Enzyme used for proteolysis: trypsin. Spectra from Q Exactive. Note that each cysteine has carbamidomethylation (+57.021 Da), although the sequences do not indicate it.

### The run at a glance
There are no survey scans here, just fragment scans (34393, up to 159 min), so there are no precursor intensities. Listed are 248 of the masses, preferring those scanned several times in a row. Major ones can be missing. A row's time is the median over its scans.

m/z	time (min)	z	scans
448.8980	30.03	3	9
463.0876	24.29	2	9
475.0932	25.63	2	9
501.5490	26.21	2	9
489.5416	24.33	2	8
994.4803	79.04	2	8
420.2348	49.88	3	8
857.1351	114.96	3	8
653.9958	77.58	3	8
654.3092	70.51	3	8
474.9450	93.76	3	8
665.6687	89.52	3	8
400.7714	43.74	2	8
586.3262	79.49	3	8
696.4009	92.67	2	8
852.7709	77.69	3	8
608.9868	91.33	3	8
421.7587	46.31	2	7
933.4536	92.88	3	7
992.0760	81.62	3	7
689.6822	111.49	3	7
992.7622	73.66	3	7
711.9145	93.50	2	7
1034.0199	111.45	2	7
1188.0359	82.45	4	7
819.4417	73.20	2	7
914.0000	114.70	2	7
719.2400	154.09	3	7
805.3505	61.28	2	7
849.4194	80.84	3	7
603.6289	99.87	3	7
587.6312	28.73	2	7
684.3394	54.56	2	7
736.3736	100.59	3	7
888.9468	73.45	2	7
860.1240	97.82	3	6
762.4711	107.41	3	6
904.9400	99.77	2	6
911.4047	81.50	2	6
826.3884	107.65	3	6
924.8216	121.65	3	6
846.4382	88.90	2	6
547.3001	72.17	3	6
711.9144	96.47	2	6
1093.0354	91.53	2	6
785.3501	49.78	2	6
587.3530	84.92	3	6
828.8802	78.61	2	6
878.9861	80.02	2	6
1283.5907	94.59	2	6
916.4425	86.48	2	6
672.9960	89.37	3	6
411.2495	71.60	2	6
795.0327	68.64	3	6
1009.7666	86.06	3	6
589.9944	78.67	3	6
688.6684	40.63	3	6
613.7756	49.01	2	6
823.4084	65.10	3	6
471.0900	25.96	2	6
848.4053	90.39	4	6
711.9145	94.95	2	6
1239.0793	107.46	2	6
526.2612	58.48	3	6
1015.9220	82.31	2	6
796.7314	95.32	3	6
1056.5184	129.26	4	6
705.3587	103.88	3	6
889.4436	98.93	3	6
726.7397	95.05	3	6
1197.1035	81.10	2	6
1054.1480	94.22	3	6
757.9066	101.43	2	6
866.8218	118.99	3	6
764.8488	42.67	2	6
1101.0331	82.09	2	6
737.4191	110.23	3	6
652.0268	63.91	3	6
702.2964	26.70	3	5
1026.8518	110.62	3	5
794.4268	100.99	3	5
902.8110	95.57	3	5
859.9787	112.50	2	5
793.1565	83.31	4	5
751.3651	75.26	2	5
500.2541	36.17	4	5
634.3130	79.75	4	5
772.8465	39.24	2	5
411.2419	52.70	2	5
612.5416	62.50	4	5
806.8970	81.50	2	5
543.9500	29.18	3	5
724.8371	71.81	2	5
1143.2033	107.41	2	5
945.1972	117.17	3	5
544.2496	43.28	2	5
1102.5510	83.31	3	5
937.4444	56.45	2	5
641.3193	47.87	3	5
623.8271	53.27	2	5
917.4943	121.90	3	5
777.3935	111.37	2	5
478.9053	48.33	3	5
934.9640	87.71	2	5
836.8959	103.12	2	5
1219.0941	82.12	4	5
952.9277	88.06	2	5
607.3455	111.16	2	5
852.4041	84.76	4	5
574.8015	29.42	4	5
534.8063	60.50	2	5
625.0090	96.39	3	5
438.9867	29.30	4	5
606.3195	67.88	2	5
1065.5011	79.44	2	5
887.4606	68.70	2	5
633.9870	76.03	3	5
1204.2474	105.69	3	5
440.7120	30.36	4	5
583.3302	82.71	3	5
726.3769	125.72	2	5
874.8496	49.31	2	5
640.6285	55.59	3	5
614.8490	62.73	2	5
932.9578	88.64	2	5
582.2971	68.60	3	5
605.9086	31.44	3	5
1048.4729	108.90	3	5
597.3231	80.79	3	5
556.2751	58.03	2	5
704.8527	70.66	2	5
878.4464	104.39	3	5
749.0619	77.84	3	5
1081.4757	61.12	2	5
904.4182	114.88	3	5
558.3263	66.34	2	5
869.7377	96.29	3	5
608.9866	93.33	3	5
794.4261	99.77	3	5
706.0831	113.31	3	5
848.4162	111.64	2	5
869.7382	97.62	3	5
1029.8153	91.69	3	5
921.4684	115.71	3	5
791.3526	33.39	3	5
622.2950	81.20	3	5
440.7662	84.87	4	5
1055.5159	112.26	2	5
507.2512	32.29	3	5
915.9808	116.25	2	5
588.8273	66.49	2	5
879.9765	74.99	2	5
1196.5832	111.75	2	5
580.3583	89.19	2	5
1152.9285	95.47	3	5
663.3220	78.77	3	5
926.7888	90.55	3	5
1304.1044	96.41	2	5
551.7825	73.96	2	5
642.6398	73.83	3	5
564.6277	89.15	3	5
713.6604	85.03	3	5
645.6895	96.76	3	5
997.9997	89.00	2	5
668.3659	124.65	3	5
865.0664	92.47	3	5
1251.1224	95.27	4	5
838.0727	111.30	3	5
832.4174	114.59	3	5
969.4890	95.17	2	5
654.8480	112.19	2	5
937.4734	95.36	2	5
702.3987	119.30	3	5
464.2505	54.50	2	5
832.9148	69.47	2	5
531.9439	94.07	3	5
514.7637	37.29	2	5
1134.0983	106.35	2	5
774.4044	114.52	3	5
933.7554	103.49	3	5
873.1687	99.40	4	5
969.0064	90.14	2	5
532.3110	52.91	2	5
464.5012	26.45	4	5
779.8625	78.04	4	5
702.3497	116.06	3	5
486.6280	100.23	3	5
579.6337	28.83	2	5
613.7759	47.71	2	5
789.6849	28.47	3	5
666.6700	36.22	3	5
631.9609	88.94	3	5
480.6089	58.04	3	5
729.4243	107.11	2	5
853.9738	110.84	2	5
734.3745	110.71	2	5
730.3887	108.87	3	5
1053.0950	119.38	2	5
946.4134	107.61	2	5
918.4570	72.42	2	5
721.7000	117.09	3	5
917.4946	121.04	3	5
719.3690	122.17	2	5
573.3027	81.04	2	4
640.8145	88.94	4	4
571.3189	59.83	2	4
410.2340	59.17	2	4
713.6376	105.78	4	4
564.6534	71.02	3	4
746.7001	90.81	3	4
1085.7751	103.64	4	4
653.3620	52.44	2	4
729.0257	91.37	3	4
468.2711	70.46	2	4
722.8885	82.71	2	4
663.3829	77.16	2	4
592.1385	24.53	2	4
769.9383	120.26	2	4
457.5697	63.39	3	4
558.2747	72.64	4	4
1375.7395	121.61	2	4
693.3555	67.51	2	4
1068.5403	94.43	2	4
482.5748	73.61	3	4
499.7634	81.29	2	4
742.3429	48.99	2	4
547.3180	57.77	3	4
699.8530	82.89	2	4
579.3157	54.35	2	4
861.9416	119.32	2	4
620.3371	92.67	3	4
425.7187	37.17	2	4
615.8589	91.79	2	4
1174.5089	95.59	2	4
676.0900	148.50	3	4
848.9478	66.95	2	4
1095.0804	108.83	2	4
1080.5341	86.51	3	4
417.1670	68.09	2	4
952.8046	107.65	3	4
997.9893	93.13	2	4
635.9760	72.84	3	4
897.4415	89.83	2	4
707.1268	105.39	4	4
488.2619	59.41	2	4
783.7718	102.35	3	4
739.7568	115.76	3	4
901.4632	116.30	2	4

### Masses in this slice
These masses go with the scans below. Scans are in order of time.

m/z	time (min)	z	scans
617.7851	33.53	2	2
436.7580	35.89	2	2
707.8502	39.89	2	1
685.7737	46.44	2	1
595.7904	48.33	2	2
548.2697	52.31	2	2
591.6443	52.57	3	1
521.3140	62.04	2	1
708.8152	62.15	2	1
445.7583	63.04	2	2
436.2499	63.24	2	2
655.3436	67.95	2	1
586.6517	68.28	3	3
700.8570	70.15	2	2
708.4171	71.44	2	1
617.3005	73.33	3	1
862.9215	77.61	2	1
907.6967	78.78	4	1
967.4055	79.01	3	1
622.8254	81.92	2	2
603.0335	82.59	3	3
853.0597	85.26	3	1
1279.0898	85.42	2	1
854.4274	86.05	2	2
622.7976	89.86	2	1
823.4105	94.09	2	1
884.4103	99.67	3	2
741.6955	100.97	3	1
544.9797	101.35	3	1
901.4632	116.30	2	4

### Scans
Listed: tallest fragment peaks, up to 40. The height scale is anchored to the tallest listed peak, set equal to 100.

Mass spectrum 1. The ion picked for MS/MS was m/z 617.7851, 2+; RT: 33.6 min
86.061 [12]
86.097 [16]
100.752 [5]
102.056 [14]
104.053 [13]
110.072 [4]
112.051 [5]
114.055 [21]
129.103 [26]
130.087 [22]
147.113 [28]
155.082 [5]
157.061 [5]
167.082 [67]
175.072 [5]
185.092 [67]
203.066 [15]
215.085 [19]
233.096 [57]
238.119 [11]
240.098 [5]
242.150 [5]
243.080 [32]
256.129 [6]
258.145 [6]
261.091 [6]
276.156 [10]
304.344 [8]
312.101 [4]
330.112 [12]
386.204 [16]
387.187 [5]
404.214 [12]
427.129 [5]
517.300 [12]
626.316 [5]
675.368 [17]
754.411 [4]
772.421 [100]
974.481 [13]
Peak assignments: 147.113 -> y1+; 276.156 -> y2+; 404.214 -> y3+; 517.300 -> y4+; 675.368 -> y6+; 772.421 -> y7+; 974.481 -> y9+; 261.091 -> b2+; 129.103 -> y1-H2O+; 130.087 -> y1-NH3+; 258.145 -> y2-H2O+; 386.204 -> y3-H2O+; 387.187 -> y3-NH3+; 754.411 -> y7-H2O+; 243.080 -> b2-H2O+; 330.112 -> b3-H2O+; 102.056 -> a1+; 233.096 -> a2+; 155.082 -> internal PG; 175.072 -> internal SD-CO; 203.066 -> internal SD; 238.119 -> internal PGT-H2O; 242.150 -> internal IQ; 256.129 -> internal PGT; 626.316 -> internal PGTIQE; 86.097 -> imm L/I; 104.053 -> imm M
Leading candidate: EMSDPGTIQEK
Confidence: almost certain, 99%

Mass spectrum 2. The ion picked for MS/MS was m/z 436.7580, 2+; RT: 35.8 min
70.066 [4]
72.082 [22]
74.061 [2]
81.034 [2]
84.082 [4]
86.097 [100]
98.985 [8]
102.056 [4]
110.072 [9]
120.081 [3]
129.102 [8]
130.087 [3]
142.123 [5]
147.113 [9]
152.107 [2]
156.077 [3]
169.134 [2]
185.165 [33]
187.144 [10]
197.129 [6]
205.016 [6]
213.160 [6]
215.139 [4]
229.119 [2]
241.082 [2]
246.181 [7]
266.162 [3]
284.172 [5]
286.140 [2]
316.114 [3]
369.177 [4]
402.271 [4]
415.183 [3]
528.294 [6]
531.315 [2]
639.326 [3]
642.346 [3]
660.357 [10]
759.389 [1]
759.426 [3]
Peak assignments: 147.113 -> y1+; 246.181 -> y2+; 402.271 -> y4+; 531.315 -> y5+; 266.162 -> y5++; 660.357 -> y6+; 759.426 -> y7+; 213.160 -> b2+; 129.102 -> y1-H2O+; 130.087 -> y1-NH3+; 642.346 -> y6-H2O+; 185.165 -> a2+; 229.119 -> internal VE; 286.140 -> internal EGV; 316.114 -> internal EEG; 415.183 -> internal VEEG; 72.082 -> imm V; 84.082 -> imm K-NH3; 86.097 -> imm L/I; 102.056 -> imm E
Leading candidate: LVEEGVVK
Confidence: almost certain, 99%

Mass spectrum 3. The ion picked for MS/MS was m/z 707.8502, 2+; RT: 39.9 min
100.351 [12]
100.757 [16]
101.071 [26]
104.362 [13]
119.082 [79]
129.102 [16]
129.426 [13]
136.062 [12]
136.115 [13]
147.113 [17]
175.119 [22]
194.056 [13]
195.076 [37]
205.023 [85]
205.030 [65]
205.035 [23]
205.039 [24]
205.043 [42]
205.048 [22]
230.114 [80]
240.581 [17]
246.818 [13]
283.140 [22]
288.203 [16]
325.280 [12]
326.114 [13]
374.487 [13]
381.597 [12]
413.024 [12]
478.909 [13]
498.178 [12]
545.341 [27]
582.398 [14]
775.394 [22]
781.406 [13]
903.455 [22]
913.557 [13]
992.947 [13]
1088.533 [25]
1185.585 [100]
Peak assignments: 175.119 -> y1+; 288.203 -> y2+; 545.341 -> y5+; 775.394 -> y7+; 903.455 -> y8+; 1088.533 -> y10+; 1185.585 -> y11+; 230.114 -> b2+; 283.140 -> internal QPG; 101.071 -> imm Q
Leading candidate: TQPGQQDDSGLIR
Confidence: almost certain, 99%

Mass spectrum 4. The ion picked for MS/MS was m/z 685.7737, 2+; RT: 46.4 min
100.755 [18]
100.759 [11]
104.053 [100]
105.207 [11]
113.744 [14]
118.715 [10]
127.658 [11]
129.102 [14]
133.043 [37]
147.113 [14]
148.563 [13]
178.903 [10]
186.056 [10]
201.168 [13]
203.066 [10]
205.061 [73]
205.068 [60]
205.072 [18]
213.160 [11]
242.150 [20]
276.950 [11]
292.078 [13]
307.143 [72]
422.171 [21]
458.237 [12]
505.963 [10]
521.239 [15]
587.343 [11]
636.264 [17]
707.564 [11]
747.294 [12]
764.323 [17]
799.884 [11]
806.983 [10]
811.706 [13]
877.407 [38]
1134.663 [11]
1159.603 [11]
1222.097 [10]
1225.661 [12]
Peak assignments: 147.113 -> y1+; 307.143 -> y2+; 422.171 -> y3+; 521.239 -> y4+; 636.264 -> y5+; 764.323 -> y6+; 877.407 -> y7+; 203.066 -> b2+; 129.102 -> y1-H2O+; 747.294 -> y6-NH3+; 104.053 -> imm M; 133.043 -> imm C(cam)
Leading candidate: SDMCLQDVDCK
Confidence: almost certain, 99%

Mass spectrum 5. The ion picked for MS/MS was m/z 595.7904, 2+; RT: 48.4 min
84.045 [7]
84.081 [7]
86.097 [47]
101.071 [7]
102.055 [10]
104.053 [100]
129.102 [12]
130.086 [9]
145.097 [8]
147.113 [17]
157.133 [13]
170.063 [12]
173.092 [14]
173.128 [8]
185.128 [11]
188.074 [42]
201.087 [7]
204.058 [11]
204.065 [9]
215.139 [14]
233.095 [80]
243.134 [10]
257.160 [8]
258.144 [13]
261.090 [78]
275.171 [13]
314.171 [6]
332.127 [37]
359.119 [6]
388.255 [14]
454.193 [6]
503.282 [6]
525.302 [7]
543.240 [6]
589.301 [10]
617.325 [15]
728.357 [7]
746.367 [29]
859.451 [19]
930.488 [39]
Peak assignments: 147.113 -> y1+; 275.171 -> y2+; 388.255 -> y3+; 503.282 -> y4+; 617.325 -> y5+; 746.367 -> y6+; 859.451 -> y7+; 930.488 -> y8+; 261.090 -> b2+; 332.127 -> b3+; 129.102 -> y1-H2O+; 130.086 -> y1-NH3+; 257.160 -> y2-H2O+; 258.144 -> y2-NH3+; 728.357 -> y6-H2O+; 233.095 -> a2+; 157.133 -> internal AL-CO; 173.092 -> internal EA-CO; 185.128 -> internal AL; 201.087 -> internal EA; 215.139 -> internal LE-CO; 243.134 -> internal LE; 314.171 -> internal EAL; 359.119 -> internal END; 84.045 -> imm E-H2O; 84.081 -> imm K-NH3; 86.097 -> imm L/I; 101.071 -> imm Q; 102.055 -> imm E; 104.053 -> imm M
Leading candidate: MEALENDLQK
Confidence: almost certain, 99%

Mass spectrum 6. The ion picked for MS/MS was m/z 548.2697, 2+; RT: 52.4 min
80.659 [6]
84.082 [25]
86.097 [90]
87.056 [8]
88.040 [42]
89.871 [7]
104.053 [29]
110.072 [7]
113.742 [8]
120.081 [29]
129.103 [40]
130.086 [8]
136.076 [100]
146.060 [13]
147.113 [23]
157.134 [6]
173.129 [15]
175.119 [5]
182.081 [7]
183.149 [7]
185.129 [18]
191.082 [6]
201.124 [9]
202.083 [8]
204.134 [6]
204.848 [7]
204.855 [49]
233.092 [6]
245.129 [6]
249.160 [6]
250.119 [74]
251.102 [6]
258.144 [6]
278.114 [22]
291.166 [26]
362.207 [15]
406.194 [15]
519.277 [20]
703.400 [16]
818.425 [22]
Peak assignments: 147.113 -> y1+; 204.134 -> y2+; 291.166 -> y3+; 406.194 -> y4+; 519.277 -> y5+; 703.400 -> y7+; 818.425 -> y8+; 278.114 -> b2+; 129.103 -> y1-H2O+; 130.086 -> y1-NH3+; 87.056 -> a1+; 250.119 -> a2+; 157.134 -> internal AI-CO; 185.129 -> internal AI; 84.082 -> imm K-NH3; 86.097 -> imm L/I; 88.040 -> imm D; 136.076 -> imm Y
Leading candidate: NYDAILDSGK
Confidence: almost certain, 99%

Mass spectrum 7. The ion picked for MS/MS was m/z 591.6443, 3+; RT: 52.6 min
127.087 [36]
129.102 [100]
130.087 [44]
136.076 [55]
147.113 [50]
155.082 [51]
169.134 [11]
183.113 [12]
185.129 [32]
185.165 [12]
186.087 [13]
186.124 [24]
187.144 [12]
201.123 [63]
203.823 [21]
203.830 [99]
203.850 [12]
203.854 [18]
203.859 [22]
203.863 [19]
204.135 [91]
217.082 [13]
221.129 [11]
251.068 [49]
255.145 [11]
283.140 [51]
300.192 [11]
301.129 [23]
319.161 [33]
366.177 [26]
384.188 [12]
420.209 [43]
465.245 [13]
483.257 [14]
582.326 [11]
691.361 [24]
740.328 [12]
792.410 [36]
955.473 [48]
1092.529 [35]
Peak assignments: 147.113 -> y1+; 204.135 -> y2+; 319.161 -> y3+; 420.209 -> y4+; 691.361 -> y7+; 792.410 -> y8+; 955.473 -> y9+; 1092.529 -> y10+; 155.082 -> b2+; 283.140 -> b3+; 384.188 -> b4+; 483.257 -> b5+; 582.326 -> b6+; 129.102 -> y1-H2O+; 130.087 -> y1-NH3+; 186.124 -> y2-H2O+; 366.177 -> b4-H2O+; 465.245 -> b5-H2O+; 127.087 -> a2+; 255.145 -> a3+; 183.113 -> internal TV-H2O; 186.087 -> internal GQ; 201.123 -> internal TV; 217.082 -> internal TD; 300.192 -> internal TVV; 301.129 -> internal HY; 136.076 -> imm Y
Leading candidate: PGQTVVVHYTGTLTDGK
Confidence: almost certain, 99%

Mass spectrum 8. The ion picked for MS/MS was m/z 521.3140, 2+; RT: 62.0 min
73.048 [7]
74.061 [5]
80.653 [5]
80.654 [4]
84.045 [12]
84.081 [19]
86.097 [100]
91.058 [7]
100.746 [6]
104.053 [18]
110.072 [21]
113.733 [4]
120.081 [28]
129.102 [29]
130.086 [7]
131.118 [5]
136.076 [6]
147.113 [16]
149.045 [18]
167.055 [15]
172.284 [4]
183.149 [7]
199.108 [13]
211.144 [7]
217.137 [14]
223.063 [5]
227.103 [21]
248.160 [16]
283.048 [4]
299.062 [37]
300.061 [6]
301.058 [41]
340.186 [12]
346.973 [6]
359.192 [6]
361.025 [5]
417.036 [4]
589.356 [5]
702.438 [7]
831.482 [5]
Peak assignments: 147.113 -> y1+; 248.160 -> y2+; 589.356 -> y5+; 702.438 -> y6+; 831.482 -> y7+; 211.144 -> b2+; 340.186 -> b3+; 129.102 -> y1-H2O+; 130.086 -> y1-NH3+; 359.192 -> y3-H2O+; 183.149 -> a2+; 74.061 -> imm T; 84.045 -> imm E-H2O; 84.081 -> imm K-NH3; 86.097 -> imm L/I
Leading candidate: LPEIIVETK
Confidence: almost certain, 99%

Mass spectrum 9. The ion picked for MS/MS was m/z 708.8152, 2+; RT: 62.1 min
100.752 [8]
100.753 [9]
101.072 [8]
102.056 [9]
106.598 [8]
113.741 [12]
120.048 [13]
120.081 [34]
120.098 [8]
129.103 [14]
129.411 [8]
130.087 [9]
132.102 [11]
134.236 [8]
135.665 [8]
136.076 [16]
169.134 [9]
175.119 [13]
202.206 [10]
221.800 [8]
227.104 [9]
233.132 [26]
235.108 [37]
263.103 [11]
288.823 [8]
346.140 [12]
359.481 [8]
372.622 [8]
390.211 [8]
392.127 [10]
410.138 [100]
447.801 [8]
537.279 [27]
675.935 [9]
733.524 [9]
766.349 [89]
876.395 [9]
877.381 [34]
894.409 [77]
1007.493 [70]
Peak assignments: 175.119 -> y1+; 390.211 -> y3+; 537.279 -> y4+; 766.349 -> y7+; 894.409 -> y8+; 1007.493 -> y9+; 263.103 -> b2+; 410.138 -> b3+; 876.395 -> y8-H2O+; 877.381 -> y8-NH3+; 346.140 -> b3-CH4SO+; 392.127 -> b3-H2O+; 235.108 -> a2+; 101.072 -> imm Q; 120.081 -> imm F
Leading candidate: DFM[Oxidation]IQGGDFTNR
Confidence: almost certain, 99%

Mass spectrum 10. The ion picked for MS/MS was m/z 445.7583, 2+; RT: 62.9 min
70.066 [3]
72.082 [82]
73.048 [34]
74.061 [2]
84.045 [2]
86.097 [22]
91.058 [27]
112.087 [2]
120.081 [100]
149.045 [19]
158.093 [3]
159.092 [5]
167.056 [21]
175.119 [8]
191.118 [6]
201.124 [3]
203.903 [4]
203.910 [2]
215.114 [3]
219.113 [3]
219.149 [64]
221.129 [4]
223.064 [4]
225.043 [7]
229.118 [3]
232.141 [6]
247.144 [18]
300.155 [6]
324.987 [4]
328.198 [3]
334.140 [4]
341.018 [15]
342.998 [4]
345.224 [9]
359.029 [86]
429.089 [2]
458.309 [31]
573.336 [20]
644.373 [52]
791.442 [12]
Peak assignments: 175.119 -> y1+; 232.141 -> y2+; 345.224 -> y3+; 458.309 -> y4+; 644.373 -> y6+; 247.144 -> b2+; 158.093 -> y1-NH3+; 215.114 -> y2-NH3+; 328.198 -> y3-NH3+; 219.149 -> a2+; 201.124 -> internal VE-CO; 229.118 -> internal VE; 300.155 -> internal EGL; 72.082 -> imm V; 84.045 -> imm E-H2O; 86.097 -> imm L/I; 112.087 -> imm R-NH3; 120.081 -> imm F
Leading candidate: FVEGLLGR
Confidence: highly likely, 85%

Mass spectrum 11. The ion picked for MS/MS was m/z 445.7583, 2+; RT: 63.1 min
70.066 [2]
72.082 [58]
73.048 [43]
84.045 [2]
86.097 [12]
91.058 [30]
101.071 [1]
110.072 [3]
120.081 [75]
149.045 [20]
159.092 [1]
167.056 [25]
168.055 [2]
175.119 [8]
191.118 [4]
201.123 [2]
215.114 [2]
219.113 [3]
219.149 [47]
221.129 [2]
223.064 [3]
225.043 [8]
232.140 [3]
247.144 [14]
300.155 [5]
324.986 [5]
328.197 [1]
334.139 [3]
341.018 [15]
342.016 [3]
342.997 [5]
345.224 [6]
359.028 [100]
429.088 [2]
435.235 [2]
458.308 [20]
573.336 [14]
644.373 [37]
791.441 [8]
Same precursor as scan 10 and at about the same time. The peaks in common include that scan's b2+, y1+, y2+, y3+, y4+ and y6+.
Peak assignments: 175.119 -> y1+; 232.140 -> y2+; 345.224 -> y3+; 458.308 -> y4+; 644.373 -> y6+; 247.144 -> b2+; 215.114 -> y2-NH3+; 328.197 -> y3-NH3+; 219.149 -> a2+; 300.155 -> internal EGL; 72.082 -> imm V; 84.045 -> imm E-H2O; 86.097 -> imm L/I; 120.081 -> imm F
Leading candidate: FVEGLLGR
Confidence: highly likely, 85%

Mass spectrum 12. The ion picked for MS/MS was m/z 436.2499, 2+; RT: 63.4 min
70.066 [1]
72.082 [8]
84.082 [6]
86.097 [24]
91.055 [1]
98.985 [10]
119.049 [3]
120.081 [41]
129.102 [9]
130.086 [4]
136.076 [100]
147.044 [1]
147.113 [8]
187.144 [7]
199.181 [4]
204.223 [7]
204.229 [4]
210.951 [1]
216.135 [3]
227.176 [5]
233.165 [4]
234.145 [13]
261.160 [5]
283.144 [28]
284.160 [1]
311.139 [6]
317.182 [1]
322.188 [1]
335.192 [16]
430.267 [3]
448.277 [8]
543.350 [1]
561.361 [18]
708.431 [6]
Peak assignments: 147.113 -> y1+; 234.145 -> y2+; 335.192 -> y3+; 448.277 -> y4+; 561.361 -> y5+; 708.431 -> y6+; 311.139 -> b2+; 129.102 -> y1-H2O+; 130.086 -> y1-NH3+; 216.135 -> y2-H2O+; 317.182 -> y3-H2O+; 430.267 -> y4-H2O+; 543.350 -> y5-H2O+; 283.144 -> a2+; 199.181 -> internal LL-CO; 227.176 -> internal LL; 233.165 -> internal FL-CO; 261.160 -> internal FL; 84.082 -> imm K-NH3; 86.097 -> imm L/I; 120.081 -> imm F; 136.076 -> imm Y
Leading candidate: YFLLTSK
Confidence: almost certain, 99%

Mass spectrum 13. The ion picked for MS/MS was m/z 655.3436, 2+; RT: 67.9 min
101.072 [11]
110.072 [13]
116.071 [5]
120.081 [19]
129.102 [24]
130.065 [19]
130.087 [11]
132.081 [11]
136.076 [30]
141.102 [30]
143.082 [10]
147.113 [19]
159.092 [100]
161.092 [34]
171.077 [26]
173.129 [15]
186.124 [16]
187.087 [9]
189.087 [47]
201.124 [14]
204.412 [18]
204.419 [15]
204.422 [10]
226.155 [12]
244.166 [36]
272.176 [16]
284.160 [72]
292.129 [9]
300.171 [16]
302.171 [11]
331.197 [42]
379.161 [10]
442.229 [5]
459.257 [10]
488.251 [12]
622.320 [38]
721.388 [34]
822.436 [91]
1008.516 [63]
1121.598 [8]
Peak assignments: 147.113 -> y1+; 244.166 -> y2+; 331.197 -> y3+; 459.257 -> y4+; 622.320 -> y5+; 721.388 -> y6+; 822.436 -> y7+; 1008.516 -> y8+; 1121.598 -> y9+; 189.087 -> b2+; 302.171 -> b3+; 488.251 -> b4+; 129.102 -> y1-H2O+; 130.087 -> y1-NH3+; 226.155 -> y2-H2O+; 442.229 -> y4-NH3+; 171.077 -> b2-H2O+; 284.160 -> b3-H2O+; 161.092 -> a2+; 173.129 -> internal SL-CO; 201.124 -> internal SL; 272.176 -> internal LW-CO; 292.129 -> internal YQ; 300.171 -> internal LW; 379.161 -> internal YQS; 101.072 -> imm Q; 136.076 -> imm Y; 159.092 -> imm W
Leading candidate: TSLWTVYQSPK
Confidence: almost certain, 99%

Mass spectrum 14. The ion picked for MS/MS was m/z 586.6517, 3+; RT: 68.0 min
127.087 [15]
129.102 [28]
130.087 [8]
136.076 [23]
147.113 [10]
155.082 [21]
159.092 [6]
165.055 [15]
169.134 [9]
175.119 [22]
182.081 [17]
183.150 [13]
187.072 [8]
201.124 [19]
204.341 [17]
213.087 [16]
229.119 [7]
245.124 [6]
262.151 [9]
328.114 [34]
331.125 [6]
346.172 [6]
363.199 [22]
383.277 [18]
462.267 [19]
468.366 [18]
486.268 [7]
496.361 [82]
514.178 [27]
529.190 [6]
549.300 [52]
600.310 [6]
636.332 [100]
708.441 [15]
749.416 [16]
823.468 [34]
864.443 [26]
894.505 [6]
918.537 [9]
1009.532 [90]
Peak assignments: 175.119 -> y1+; 262.151 -> y2+; 363.199 -> y3+; 462.267 -> y4+; 549.300 -> y5+; 636.332 -> y6+; 749.416 -> y7+; 864.443 -> y8+; 383.277 -> b3+; 496.361 -> b4+; 708.441 -> b6+; 823.468 -> b7+; 894.505 -> b8+; 1009.532 -> b9+; 245.124 -> y2-NH3+; 346.172 -> y3-NH3+; 127.087 -> b2-NH3++; 468.366 -> a4+; 187.072 -> internal DA; 201.124 -> internal LS; 213.087 -> internal PD; 229.119 -> internal DL; 328.114 -> internal PDD; 514.178 -> internal PDDAD
Leading candidate: RILLPDDADLSSVTSR
Confidence: almost certain, 99%

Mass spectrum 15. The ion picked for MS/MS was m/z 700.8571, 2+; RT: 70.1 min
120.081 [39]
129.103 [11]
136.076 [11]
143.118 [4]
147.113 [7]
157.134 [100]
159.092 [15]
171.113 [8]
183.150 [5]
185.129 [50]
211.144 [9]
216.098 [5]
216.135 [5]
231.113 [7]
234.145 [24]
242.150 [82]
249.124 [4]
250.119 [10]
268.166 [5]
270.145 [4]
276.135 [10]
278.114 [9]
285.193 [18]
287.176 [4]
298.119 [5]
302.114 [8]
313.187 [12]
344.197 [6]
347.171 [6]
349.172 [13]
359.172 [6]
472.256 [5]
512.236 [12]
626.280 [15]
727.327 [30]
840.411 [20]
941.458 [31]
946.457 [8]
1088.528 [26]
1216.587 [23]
Peak assignments: 147.113 -> y1+; 234.145 -> y2+; 349.172 -> y3+; 512.236 -> y4+; 626.280 -> y5+; 727.327 -> y6+; 840.411 -> y7+; 941.458 -> y8+; 1088.528 -> y9+; 1216.587 -> y11+; 185.129 -> b2+; 242.150 -> b3+; 313.187 -> b4+; 129.103 -> y1-H2O+; 216.135 -> y2-H2O+; 157.134 -> a2+; 285.193 -> a4+; 143.118 -> internal LG-CO; 171.113 -> internal LG; 216.098 -> internal TN; 231.113 -> internal FT-H2O; 249.124 -> internal FT; 250.119 -> internal NY-CO; 276.135 -> internal GAF; 278.114 -> internal NY; 120.081 -> imm F; 136.076 -> imm Y
Leading candidate: ALGAFTLTNYDSK
Confidence: almost certain, 99%

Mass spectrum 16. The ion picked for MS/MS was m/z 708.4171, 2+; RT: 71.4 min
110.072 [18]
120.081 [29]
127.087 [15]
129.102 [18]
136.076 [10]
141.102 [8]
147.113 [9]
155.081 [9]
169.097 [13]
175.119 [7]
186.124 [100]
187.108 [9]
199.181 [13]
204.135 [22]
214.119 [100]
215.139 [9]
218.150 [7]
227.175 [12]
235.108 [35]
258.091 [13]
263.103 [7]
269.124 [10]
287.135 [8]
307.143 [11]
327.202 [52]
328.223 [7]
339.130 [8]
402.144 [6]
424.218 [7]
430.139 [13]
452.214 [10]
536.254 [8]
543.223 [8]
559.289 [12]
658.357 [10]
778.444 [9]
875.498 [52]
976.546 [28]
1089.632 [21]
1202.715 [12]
Peak assignments: 147.113 -> y1+; 218.150 -> y2+; 778.444 -> y8+; 875.498 -> y9+; 976.546 -> y10+; 1089.632 -> y11+; 1202.715 -> y12+; 214.119 -> b2+; 327.202 -> b3+; 129.102 -> y1-H2O+; 186.124 -> a2+; 127.087 -> internal PG-CO; 155.081 -> internal PG; 199.181 -> internal II-CO; 215.139 -> internal IT; 227.175 -> internal II; 328.223 -> internal IIT; 559.289 -> internal PGYGLA; 136.076 -> imm Y
Leading candidate: NVIITPGYGLAVAK
Confidence: almost certain, 99%

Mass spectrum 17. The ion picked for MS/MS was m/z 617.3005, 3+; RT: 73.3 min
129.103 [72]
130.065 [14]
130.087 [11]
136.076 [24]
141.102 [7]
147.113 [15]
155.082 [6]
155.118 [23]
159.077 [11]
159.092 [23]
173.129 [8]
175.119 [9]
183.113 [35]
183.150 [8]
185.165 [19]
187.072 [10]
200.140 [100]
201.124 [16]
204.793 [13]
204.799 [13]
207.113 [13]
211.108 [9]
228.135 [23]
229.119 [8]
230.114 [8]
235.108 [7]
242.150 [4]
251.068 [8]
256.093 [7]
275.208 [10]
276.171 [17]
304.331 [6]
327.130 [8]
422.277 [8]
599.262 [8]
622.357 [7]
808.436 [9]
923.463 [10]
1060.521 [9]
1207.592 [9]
Peak assignments: 147.113 -> y1+; 275.208 -> y2+; 422.277 -> y3+; 622.357 -> y5+; 808.436 -> y6+; 923.463 -> y7+; 1060.521 -> y8+; 1207.592 -> y9+; 228.135 -> b2+; 129.103 -> y1-H2O+; 130.087 -> y1-NH3+; 211.108 -> b2-NH3+; 200.140 -> a2+; 230.114 -> internal ASA; 159.092 -> imm W
Leading candidate: NLDASAAFHDWAEFKK
Confidence: almost certain, 99%

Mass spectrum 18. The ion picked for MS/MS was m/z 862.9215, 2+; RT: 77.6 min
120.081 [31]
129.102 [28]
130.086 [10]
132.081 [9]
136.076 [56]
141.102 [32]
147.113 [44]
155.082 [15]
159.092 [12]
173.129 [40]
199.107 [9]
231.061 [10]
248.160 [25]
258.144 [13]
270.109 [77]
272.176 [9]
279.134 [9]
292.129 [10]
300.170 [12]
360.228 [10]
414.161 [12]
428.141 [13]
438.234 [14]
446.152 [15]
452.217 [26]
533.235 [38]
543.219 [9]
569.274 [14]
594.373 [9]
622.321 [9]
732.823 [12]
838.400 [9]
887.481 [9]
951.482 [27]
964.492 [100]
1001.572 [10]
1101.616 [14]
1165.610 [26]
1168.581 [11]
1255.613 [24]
Peak assignments: 147.113 -> y1+; 248.160 -> y2+; 452.217 -> y4+; 622.321 -> y6+; 838.400 -> y8+; 951.482 -> y9+; 1165.610 -> y11+; 231.061 -> b2+; 446.152 -> b4+; 129.102 -> y1-H2O+; 130.086 -> y1-NH3+; 887.481 -> y9-CH4SO+; 1101.616 -> y11-CH4SO+; 428.141 -> b4-H2O+; 1255.613 -> b12-NH3+
Leading candidate: DDNTLTILDTGIGM[Oxidation]TK with an M+1 precursor
Confidence: highly likely, 90%

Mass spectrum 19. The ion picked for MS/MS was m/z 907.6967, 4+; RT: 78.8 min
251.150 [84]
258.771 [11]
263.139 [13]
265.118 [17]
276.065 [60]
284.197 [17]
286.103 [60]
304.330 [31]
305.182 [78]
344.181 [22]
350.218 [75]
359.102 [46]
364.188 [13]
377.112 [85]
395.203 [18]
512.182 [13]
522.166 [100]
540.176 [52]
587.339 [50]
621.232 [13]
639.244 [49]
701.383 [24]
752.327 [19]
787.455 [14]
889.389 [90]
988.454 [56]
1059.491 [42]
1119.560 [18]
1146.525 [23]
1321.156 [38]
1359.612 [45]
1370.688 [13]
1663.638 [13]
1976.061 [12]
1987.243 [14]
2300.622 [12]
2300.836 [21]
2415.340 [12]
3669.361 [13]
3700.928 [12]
Peak assignments: 305.182 -> y3+; 701.383 -> y7+; 1119.560 -> y20++; 276.065 -> b2+; 377.112 -> b3+; 540.176 -> b4+; 639.244 -> b5+; 752.327 -> b6+; 889.389 -> b7+; 988.454 -> b8+; 1059.491 -> b9+; 1146.525 -> b10+; 359.102 -> b3-H2O+; 522.166 -> b4-H2O+; 621.232 -> b5-H2O+; 512.182 -> a4+; 251.150 -> internal LH; 263.139 -> internal YV; 265.118 -> internal TY; 350.218 -> internal VLH; 364.188 -> internal TYV; 395.203 -> internal HVAS
Leading candidate: DCTYVLHVASPFPAENPRDEMEVIRPAVEGTK
Confidence: highly likely, 90%

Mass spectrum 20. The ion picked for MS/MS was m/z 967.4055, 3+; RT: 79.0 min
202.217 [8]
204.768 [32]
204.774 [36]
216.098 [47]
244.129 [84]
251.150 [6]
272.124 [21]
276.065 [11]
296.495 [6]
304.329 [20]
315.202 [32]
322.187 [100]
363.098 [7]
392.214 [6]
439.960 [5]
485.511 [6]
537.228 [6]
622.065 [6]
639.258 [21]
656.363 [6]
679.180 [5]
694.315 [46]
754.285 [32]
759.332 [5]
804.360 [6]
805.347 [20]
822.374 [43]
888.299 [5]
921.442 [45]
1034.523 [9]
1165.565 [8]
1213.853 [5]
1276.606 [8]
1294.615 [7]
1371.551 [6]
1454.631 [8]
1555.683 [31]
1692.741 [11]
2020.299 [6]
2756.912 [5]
Peak assignments: 322.187 -> y2+; 694.315 -> y6+; 822.374 -> y7+; 921.442 -> y8+; 1034.523 -> y9+; 1165.565 -> y10+; 1294.615 -> y11+; 1454.631 -> y12+; 1555.683 -> y13+; 1692.741 -> y14+; 244.129 -> b3+; 804.360 -> y7-H2O+; 805.347 -> y7-NH3+; 1276.606 -> y11-H2O+; 251.150 -> internal IH; 272.124 -> internal GVD; 276.065 -> internal DC; 363.098 -> internal DCS
Leading candidate: SVGVDCDCSDIHTCEMLVQGAEDFR
Confidence: highly likely, 90%

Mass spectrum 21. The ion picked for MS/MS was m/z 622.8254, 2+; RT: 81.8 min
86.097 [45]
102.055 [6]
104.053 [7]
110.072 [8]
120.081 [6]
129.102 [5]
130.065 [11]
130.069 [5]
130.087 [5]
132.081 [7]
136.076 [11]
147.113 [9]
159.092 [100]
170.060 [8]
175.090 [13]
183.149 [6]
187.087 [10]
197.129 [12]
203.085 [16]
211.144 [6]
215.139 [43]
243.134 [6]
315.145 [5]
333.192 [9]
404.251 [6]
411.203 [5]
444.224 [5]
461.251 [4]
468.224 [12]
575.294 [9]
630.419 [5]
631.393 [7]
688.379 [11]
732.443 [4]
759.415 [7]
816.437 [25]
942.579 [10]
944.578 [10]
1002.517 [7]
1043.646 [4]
Peak assignments: 147.113 -> y1+; 333.192 -> y2+; 461.251 -> y3+; 575.294 -> y4+; 688.379 -> y5+; 759.415 -> y6+; 816.437 -> y7+; 1002.517 -> y8+; 243.134 -> b2+; 129.102 -> y1-H2O+; 130.087 -> y1-NH3+; 444.224 -> y3-NH3+; 411.203 -> b3-H2O+; 468.224 -> b4-H2O+; 102.055 -> a1+; 215.139 -> a2+; 315.145 -> internal QW; 86.097 -> imm L/I; 159.092 -> imm W
Leading candidate: ELWGALNQWK
Confidence: almost certain, 99%
Apparently also in the isolation window: MAVSNILISGLK, charge 2, m/z 623.37; its peaks: 203.085 -> b2+; 404.251 -> y4+; 630.419 -> y6+; 944.578 -> y9+; 1043.646 -> y10+

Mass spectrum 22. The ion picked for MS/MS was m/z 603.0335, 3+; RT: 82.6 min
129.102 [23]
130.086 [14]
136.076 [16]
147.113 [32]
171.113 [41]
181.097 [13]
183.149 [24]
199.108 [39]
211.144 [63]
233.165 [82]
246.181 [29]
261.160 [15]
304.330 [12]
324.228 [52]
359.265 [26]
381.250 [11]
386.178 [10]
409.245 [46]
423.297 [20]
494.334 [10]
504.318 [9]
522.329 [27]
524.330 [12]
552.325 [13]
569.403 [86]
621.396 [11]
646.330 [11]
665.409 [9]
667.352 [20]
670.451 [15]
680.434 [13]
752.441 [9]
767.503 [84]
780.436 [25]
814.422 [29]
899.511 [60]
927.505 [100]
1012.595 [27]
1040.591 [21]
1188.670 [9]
Peak assignments: no ion series assigned
Leading candidate: none found

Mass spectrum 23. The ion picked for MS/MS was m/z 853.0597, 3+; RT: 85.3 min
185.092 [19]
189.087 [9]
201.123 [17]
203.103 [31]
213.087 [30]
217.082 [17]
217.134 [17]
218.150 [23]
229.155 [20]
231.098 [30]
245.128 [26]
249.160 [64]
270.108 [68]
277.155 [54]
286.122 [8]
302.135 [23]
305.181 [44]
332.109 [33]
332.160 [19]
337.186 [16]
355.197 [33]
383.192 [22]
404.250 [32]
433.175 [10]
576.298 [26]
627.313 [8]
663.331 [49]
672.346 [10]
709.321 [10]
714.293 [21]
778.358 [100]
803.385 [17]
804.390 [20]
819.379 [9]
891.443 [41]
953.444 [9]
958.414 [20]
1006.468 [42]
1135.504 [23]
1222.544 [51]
Peak assignments: 218.150 -> y2+; 305.181 -> y3+; 404.250 -> y4+; 576.298 -> y6+; 663.331 -> y7+; 778.358 -> y8+; 891.443 -> y9+; 1006.468 -> y10+; 1135.504 -> y11+; 277.155 -> b2+; 709.321 -> b6+; 953.444 -> b8+; 1222.544 -> b11+; 201.123 -> y2-NH3+; 249.160 -> a2+; 185.092 -> internal PD-CO; 189.087 -> internal SE-CO; 213.087 -> internal PD; 217.082 -> internal SE; 217.134 -> internal PF-CO; 245.128 -> internal PF; 270.108 -> internal PDG; 302.135 -> internal TAE; 332.109 -> internal SED; 383.192 -> internal PDGL; 433.175 -> internal MTAE; 627.313 -> internal PFPDGL
Leading candidate: LYMTAEPFPDGLSEDIDSGDVSAK
Confidence: almost certain, 99%

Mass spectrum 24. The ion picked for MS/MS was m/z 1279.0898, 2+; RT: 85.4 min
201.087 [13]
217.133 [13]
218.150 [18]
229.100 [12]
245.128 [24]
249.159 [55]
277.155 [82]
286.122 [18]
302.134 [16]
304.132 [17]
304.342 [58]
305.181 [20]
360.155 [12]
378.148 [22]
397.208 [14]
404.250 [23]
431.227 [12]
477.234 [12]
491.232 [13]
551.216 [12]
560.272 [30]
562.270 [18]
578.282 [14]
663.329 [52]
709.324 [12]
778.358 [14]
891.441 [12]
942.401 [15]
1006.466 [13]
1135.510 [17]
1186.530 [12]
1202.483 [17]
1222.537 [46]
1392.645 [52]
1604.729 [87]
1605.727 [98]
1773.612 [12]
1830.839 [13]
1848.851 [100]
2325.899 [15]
Same neutral mass as scan 23, at another charge and at about the same time. Recurring here: scan 23's y2+, y3+, y4+, y7+, y8+, y9+, y10+ and y11+.
Peak assignments: 218.150 -> y2+; 305.181 -> y3+; 404.250 -> y4+; 663.329 -> y7+; 778.358 -> y8+; 891.441 -> y9+; 1006.466 -> y10+; 1135.510 -> y11+; 1392.645 -> y14+; 1604.729 -> y16+; 1848.851 -> y18+; 277.155 -> b2+; 709.324 -> b6+; 1222.537 -> b11+; 1830.839 -> y18-H2O+; 491.232 -> b4-H2O+; 562.270 -> b5-H2O+; 249.159 -> a2+; 201.087 -> internal AE; 217.133 -> internal PF-CO; 245.128 -> internal PF; 286.122 -> internal MTA-H2O; 302.134 -> internal TAE; 304.132 -> internal MTA; 360.155 -> internal FPD; 1605.727 -> y16+ isotope
Leading candidate: LYMTAEPFPDGLSEDIDSGDVSAK
Confidence: almost certain, 99%

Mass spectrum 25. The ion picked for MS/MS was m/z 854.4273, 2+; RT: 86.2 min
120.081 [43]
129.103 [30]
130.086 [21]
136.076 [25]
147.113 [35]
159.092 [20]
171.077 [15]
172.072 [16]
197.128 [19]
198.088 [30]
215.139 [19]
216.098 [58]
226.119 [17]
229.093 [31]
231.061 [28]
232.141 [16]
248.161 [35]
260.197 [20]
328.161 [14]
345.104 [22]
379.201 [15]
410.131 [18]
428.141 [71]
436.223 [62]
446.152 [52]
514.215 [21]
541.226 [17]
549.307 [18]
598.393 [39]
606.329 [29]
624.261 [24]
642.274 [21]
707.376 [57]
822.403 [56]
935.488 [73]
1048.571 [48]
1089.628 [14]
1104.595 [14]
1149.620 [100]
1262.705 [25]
Peak assignments: 147.113 -> y1+; 248.161 -> y2+; 379.201 -> y3+; 436.223 -> y4+; 549.307 -> y5+; 606.329 -> y6+; 707.376 -> y7+; 822.403 -> y8+; 935.488 -> y9+; 1048.571 -> y10+; 1149.620 -> y11+; 1262.705 -> y12+; 231.061 -> b2+; 345.104 -> b3+; 446.152 -> b4+; 129.103 -> y1-H2O+; 130.086 -> y1-NH3+; 428.141 -> b4-H2O+; 541.226 -> b5-H2O+; 642.274 -> b6-H2O+; 197.128 -> internal TL-H2O; 198.088 -> internal NT-H2O; 215.139 -> internal TL; 216.098 -> internal NT
Leading candidate: DDNTLTILDTGIGMTK
Confidence: almost certain, 99%

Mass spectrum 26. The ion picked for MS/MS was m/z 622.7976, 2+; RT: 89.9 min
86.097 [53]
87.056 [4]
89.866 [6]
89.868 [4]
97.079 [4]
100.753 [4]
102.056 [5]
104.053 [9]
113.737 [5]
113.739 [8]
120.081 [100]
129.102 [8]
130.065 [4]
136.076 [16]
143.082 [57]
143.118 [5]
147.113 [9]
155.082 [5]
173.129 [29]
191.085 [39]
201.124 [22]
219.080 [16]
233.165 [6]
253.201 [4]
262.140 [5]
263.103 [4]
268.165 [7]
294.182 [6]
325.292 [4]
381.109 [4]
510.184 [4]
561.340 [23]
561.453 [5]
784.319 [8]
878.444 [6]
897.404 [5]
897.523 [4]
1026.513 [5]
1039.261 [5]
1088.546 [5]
Peak assignments: 147.113 -> y1+; 262.140 -> y2+; 784.319 -> y6+; 897.404 -> y7+; 201.124 -> b2+; 129.102 -> y1-H2O+; 173.129 -> a2+; 263.103 -> internal FD; 86.097 -> imm L/I; 102.056 -> imm E; 104.053 -> imm M; 120.081 -> imm F
Leading candidate: SLFIFDEMDK
Confidence: highly likely, 85%

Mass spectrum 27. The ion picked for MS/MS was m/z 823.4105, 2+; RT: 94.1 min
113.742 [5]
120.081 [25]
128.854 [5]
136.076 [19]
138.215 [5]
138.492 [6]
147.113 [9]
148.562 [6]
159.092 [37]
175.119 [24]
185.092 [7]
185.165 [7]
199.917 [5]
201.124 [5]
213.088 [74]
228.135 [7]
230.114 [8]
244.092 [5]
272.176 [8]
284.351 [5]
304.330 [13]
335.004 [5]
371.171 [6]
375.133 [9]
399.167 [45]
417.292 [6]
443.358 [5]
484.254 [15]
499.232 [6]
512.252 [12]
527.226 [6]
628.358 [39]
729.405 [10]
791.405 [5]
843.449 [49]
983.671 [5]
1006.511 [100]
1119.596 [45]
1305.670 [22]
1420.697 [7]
Peak assignments: 175.119 -> y1+; 628.358 -> y5+; 729.405 -> y6+; 843.449 -> y7+; 1006.511 -> y8+; 1119.596 -> y9+; 1305.670 -> y10+; 1420.697 -> y11+; 527.226 -> b5+; 499.232 -> a5+; 185.092 -> internal PD-CO; 213.088 -> internal PD; 399.167 -> internal PDW; 512.252 -> internal PDWL; 136.076 -> imm Y; 159.092 -> imm W
Leading candidate: GAPDWLYNTPWGLR
Confidence: almost certain, 99%

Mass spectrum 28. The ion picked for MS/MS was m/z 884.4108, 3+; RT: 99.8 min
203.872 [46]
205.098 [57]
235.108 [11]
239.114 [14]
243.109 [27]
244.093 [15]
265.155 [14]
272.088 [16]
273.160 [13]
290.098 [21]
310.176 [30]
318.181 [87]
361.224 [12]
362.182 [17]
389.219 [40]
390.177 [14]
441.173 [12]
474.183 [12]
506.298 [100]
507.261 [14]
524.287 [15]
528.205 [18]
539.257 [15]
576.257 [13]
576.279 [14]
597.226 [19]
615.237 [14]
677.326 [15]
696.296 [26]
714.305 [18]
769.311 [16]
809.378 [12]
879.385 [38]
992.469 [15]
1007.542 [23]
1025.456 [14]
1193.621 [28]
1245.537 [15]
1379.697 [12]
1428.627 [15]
Peak assignments: 265.155 -> y2+; 576.279 -> y5+; 677.326 -> y6+; 879.385 -> y8+; 992.469 -> y9+; 1428.627 -> y13+; 205.098 -> b2+; 318.181 -> b3+; 389.219 -> b4+; 1025.456 -> b9+; 361.224 -> a4+; 272.088 -> internal SSD-H2O; 290.098 -> internal SSD; 441.173 -> internal SDTH; 474.183 -> internal TEDQ
Leading candidate: GFLAYTEDQVVSSDFISDTHSSVF
Confidence: highly likely, 90%

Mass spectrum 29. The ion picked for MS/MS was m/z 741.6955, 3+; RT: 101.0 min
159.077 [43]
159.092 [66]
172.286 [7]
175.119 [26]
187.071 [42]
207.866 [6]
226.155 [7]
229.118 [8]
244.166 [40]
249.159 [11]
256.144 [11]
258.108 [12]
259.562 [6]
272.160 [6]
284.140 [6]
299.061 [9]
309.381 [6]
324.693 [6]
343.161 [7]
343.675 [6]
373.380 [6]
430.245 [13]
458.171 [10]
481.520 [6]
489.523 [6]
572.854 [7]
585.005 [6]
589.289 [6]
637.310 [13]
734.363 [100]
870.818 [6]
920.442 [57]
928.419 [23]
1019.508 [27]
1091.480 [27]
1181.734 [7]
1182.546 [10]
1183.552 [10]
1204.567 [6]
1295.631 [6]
Peak assignments: 175.119 -> y1+; 637.310 -> y4+; 734.363 -> y5+; 920.442 -> y6+; 1019.508 -> y7+; 343.161 -> b4+; 928.419 -> b10+; 1091.480 -> b11+; 1204.567 -> b12+; 226.155 -> internal KP; 256.144 -> internal WP-CO; 284.140 -> internal WP; 458.171 -> internal PGMGD; 159.092 -> imm W
Leading candidate: IGGDKPGMGDYLVWPWFER
Confidence: highly likely, 90%

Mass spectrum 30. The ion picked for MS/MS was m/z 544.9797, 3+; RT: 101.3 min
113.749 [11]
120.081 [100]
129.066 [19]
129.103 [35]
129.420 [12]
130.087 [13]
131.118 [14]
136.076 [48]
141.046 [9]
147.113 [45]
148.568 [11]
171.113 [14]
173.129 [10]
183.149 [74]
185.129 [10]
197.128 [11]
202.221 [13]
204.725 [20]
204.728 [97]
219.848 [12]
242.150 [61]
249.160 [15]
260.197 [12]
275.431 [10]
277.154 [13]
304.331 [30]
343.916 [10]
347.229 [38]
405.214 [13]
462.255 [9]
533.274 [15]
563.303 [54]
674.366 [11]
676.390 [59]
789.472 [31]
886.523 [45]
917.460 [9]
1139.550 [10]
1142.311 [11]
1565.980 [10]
Peak assignments: 147.113 -> y1+; 260.197 -> y2+; 347.229 -> y3+; 462.255 -> y4+; 563.303 -> y5+; 676.390 -> y6+; 789.472 -> y7+; 886.523 -> y8+; 129.066 -> b2+; 242.150 -> b3+; 533.274 -> b5+; 129.103 -> y1-H2O+; 130.087 -> y1-NH3+; 185.129 -> internal AL; 249.160 -> internal YL-CO; 277.154 -> internal YL; 405.214 -> internal LQY; 136.076 -> imm Y
Leading candidate: GALQYLTPLLTDSLK
Confidence: almost certain, 98%

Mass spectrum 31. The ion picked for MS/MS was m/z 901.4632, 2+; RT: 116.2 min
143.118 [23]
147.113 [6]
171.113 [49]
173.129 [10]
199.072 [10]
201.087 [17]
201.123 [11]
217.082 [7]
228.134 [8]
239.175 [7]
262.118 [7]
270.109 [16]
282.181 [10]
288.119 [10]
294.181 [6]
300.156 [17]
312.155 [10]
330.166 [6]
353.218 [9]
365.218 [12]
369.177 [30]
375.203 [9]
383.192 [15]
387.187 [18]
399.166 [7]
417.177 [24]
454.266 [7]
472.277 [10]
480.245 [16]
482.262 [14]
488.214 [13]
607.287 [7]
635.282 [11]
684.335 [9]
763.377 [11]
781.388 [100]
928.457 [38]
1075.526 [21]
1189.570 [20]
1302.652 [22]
Peak assignments: 147.113 -> y1+; 294.181 -> y2+; 365.218 -> y3+; 480.245 -> y4+; 684.335 -> y6+; 781.388 -> y7+; 928.457 -> y8+; 1075.526 -> y9+; 1189.570 -> y10+; 1302.652 -> y11+; 171.113 -> b2+; 300.156 -> b3+; 387.187 -> b4+; 763.377 -> y7-H2O+; 369.177 -> b4-H2O+; 482.262 -> b5-H2O+; 143.118 -> a2+; 173.129 -> internal SI-CO; 199.072 -> internal ES-H2O; 201.087 -> internal AE; 201.123 -> internal SI; 217.082 -> internal ES; 228.134 -> internal LN; 262.118 -> internal NF; 270.109 -> internal AES-H2O; 288.119 -> internal AES; 312.155 -> internal ESI-H2O; 330.166 -> internal ESI; 375.203 -> internal LNF; 417.177 -> internal PGFD; 488.214 -> internal PGFDA; 635.282 -> internal PGFDAF
Leading candidate: VAESILNFFPGFDAFK
Confidence: almost certain, 99%

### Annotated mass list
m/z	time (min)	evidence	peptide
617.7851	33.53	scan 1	EMSDPGTIQEK
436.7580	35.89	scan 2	LVEEGVVK
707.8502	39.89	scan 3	TQPGQQDDSGLIR
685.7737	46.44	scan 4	SDMCLQDVDCK
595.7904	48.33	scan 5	MEALENDLQK
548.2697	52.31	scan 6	NYDAILDSGK
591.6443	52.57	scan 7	PGQTVVVHYTGTLTDGK
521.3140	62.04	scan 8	LPEIIVETK
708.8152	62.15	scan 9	DFM[Oxidation]IQGGDFTNR
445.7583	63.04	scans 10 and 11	FVEGLLGR
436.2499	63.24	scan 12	YFLLTSK
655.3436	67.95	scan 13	TSLWTVYQSPK
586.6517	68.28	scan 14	RILLPDDADLSSVTSR
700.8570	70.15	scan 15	ALGAFTLTNYDSK
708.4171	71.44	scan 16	NVIITPGYGLAVAK
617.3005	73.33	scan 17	NLDASAAFHDWAEFKK
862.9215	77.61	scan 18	DDNTLTILDTGIGM[Oxidation]TK with an M+1 precursor
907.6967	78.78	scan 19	DCTYVLHVASPFPAENPRDEMEVIRPAVEGTK
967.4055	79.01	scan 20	SVGVDCDCSDIHTCEMLVQGAEDFR
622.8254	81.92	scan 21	ELWGALNQWK
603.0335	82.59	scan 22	unassigned
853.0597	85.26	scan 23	LYMTAEPFPDGLSEDIDSGDVSAK
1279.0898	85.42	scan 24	LYMTAEPFPDGLSEDIDSGDVSAK
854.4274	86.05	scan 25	DDNTLTILDTGIGMTK
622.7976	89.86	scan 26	SLFIFDEMDK
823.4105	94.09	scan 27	GAPDWLYNTPWGLR
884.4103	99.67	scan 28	GFLAYTEDQVVSSDFISDTHSSVF
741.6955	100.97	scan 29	IGGDKPGMGDYLVWPWFER
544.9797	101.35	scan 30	GALQYLTPLLTDSLK
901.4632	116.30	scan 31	VAESILNFFPGFDAFK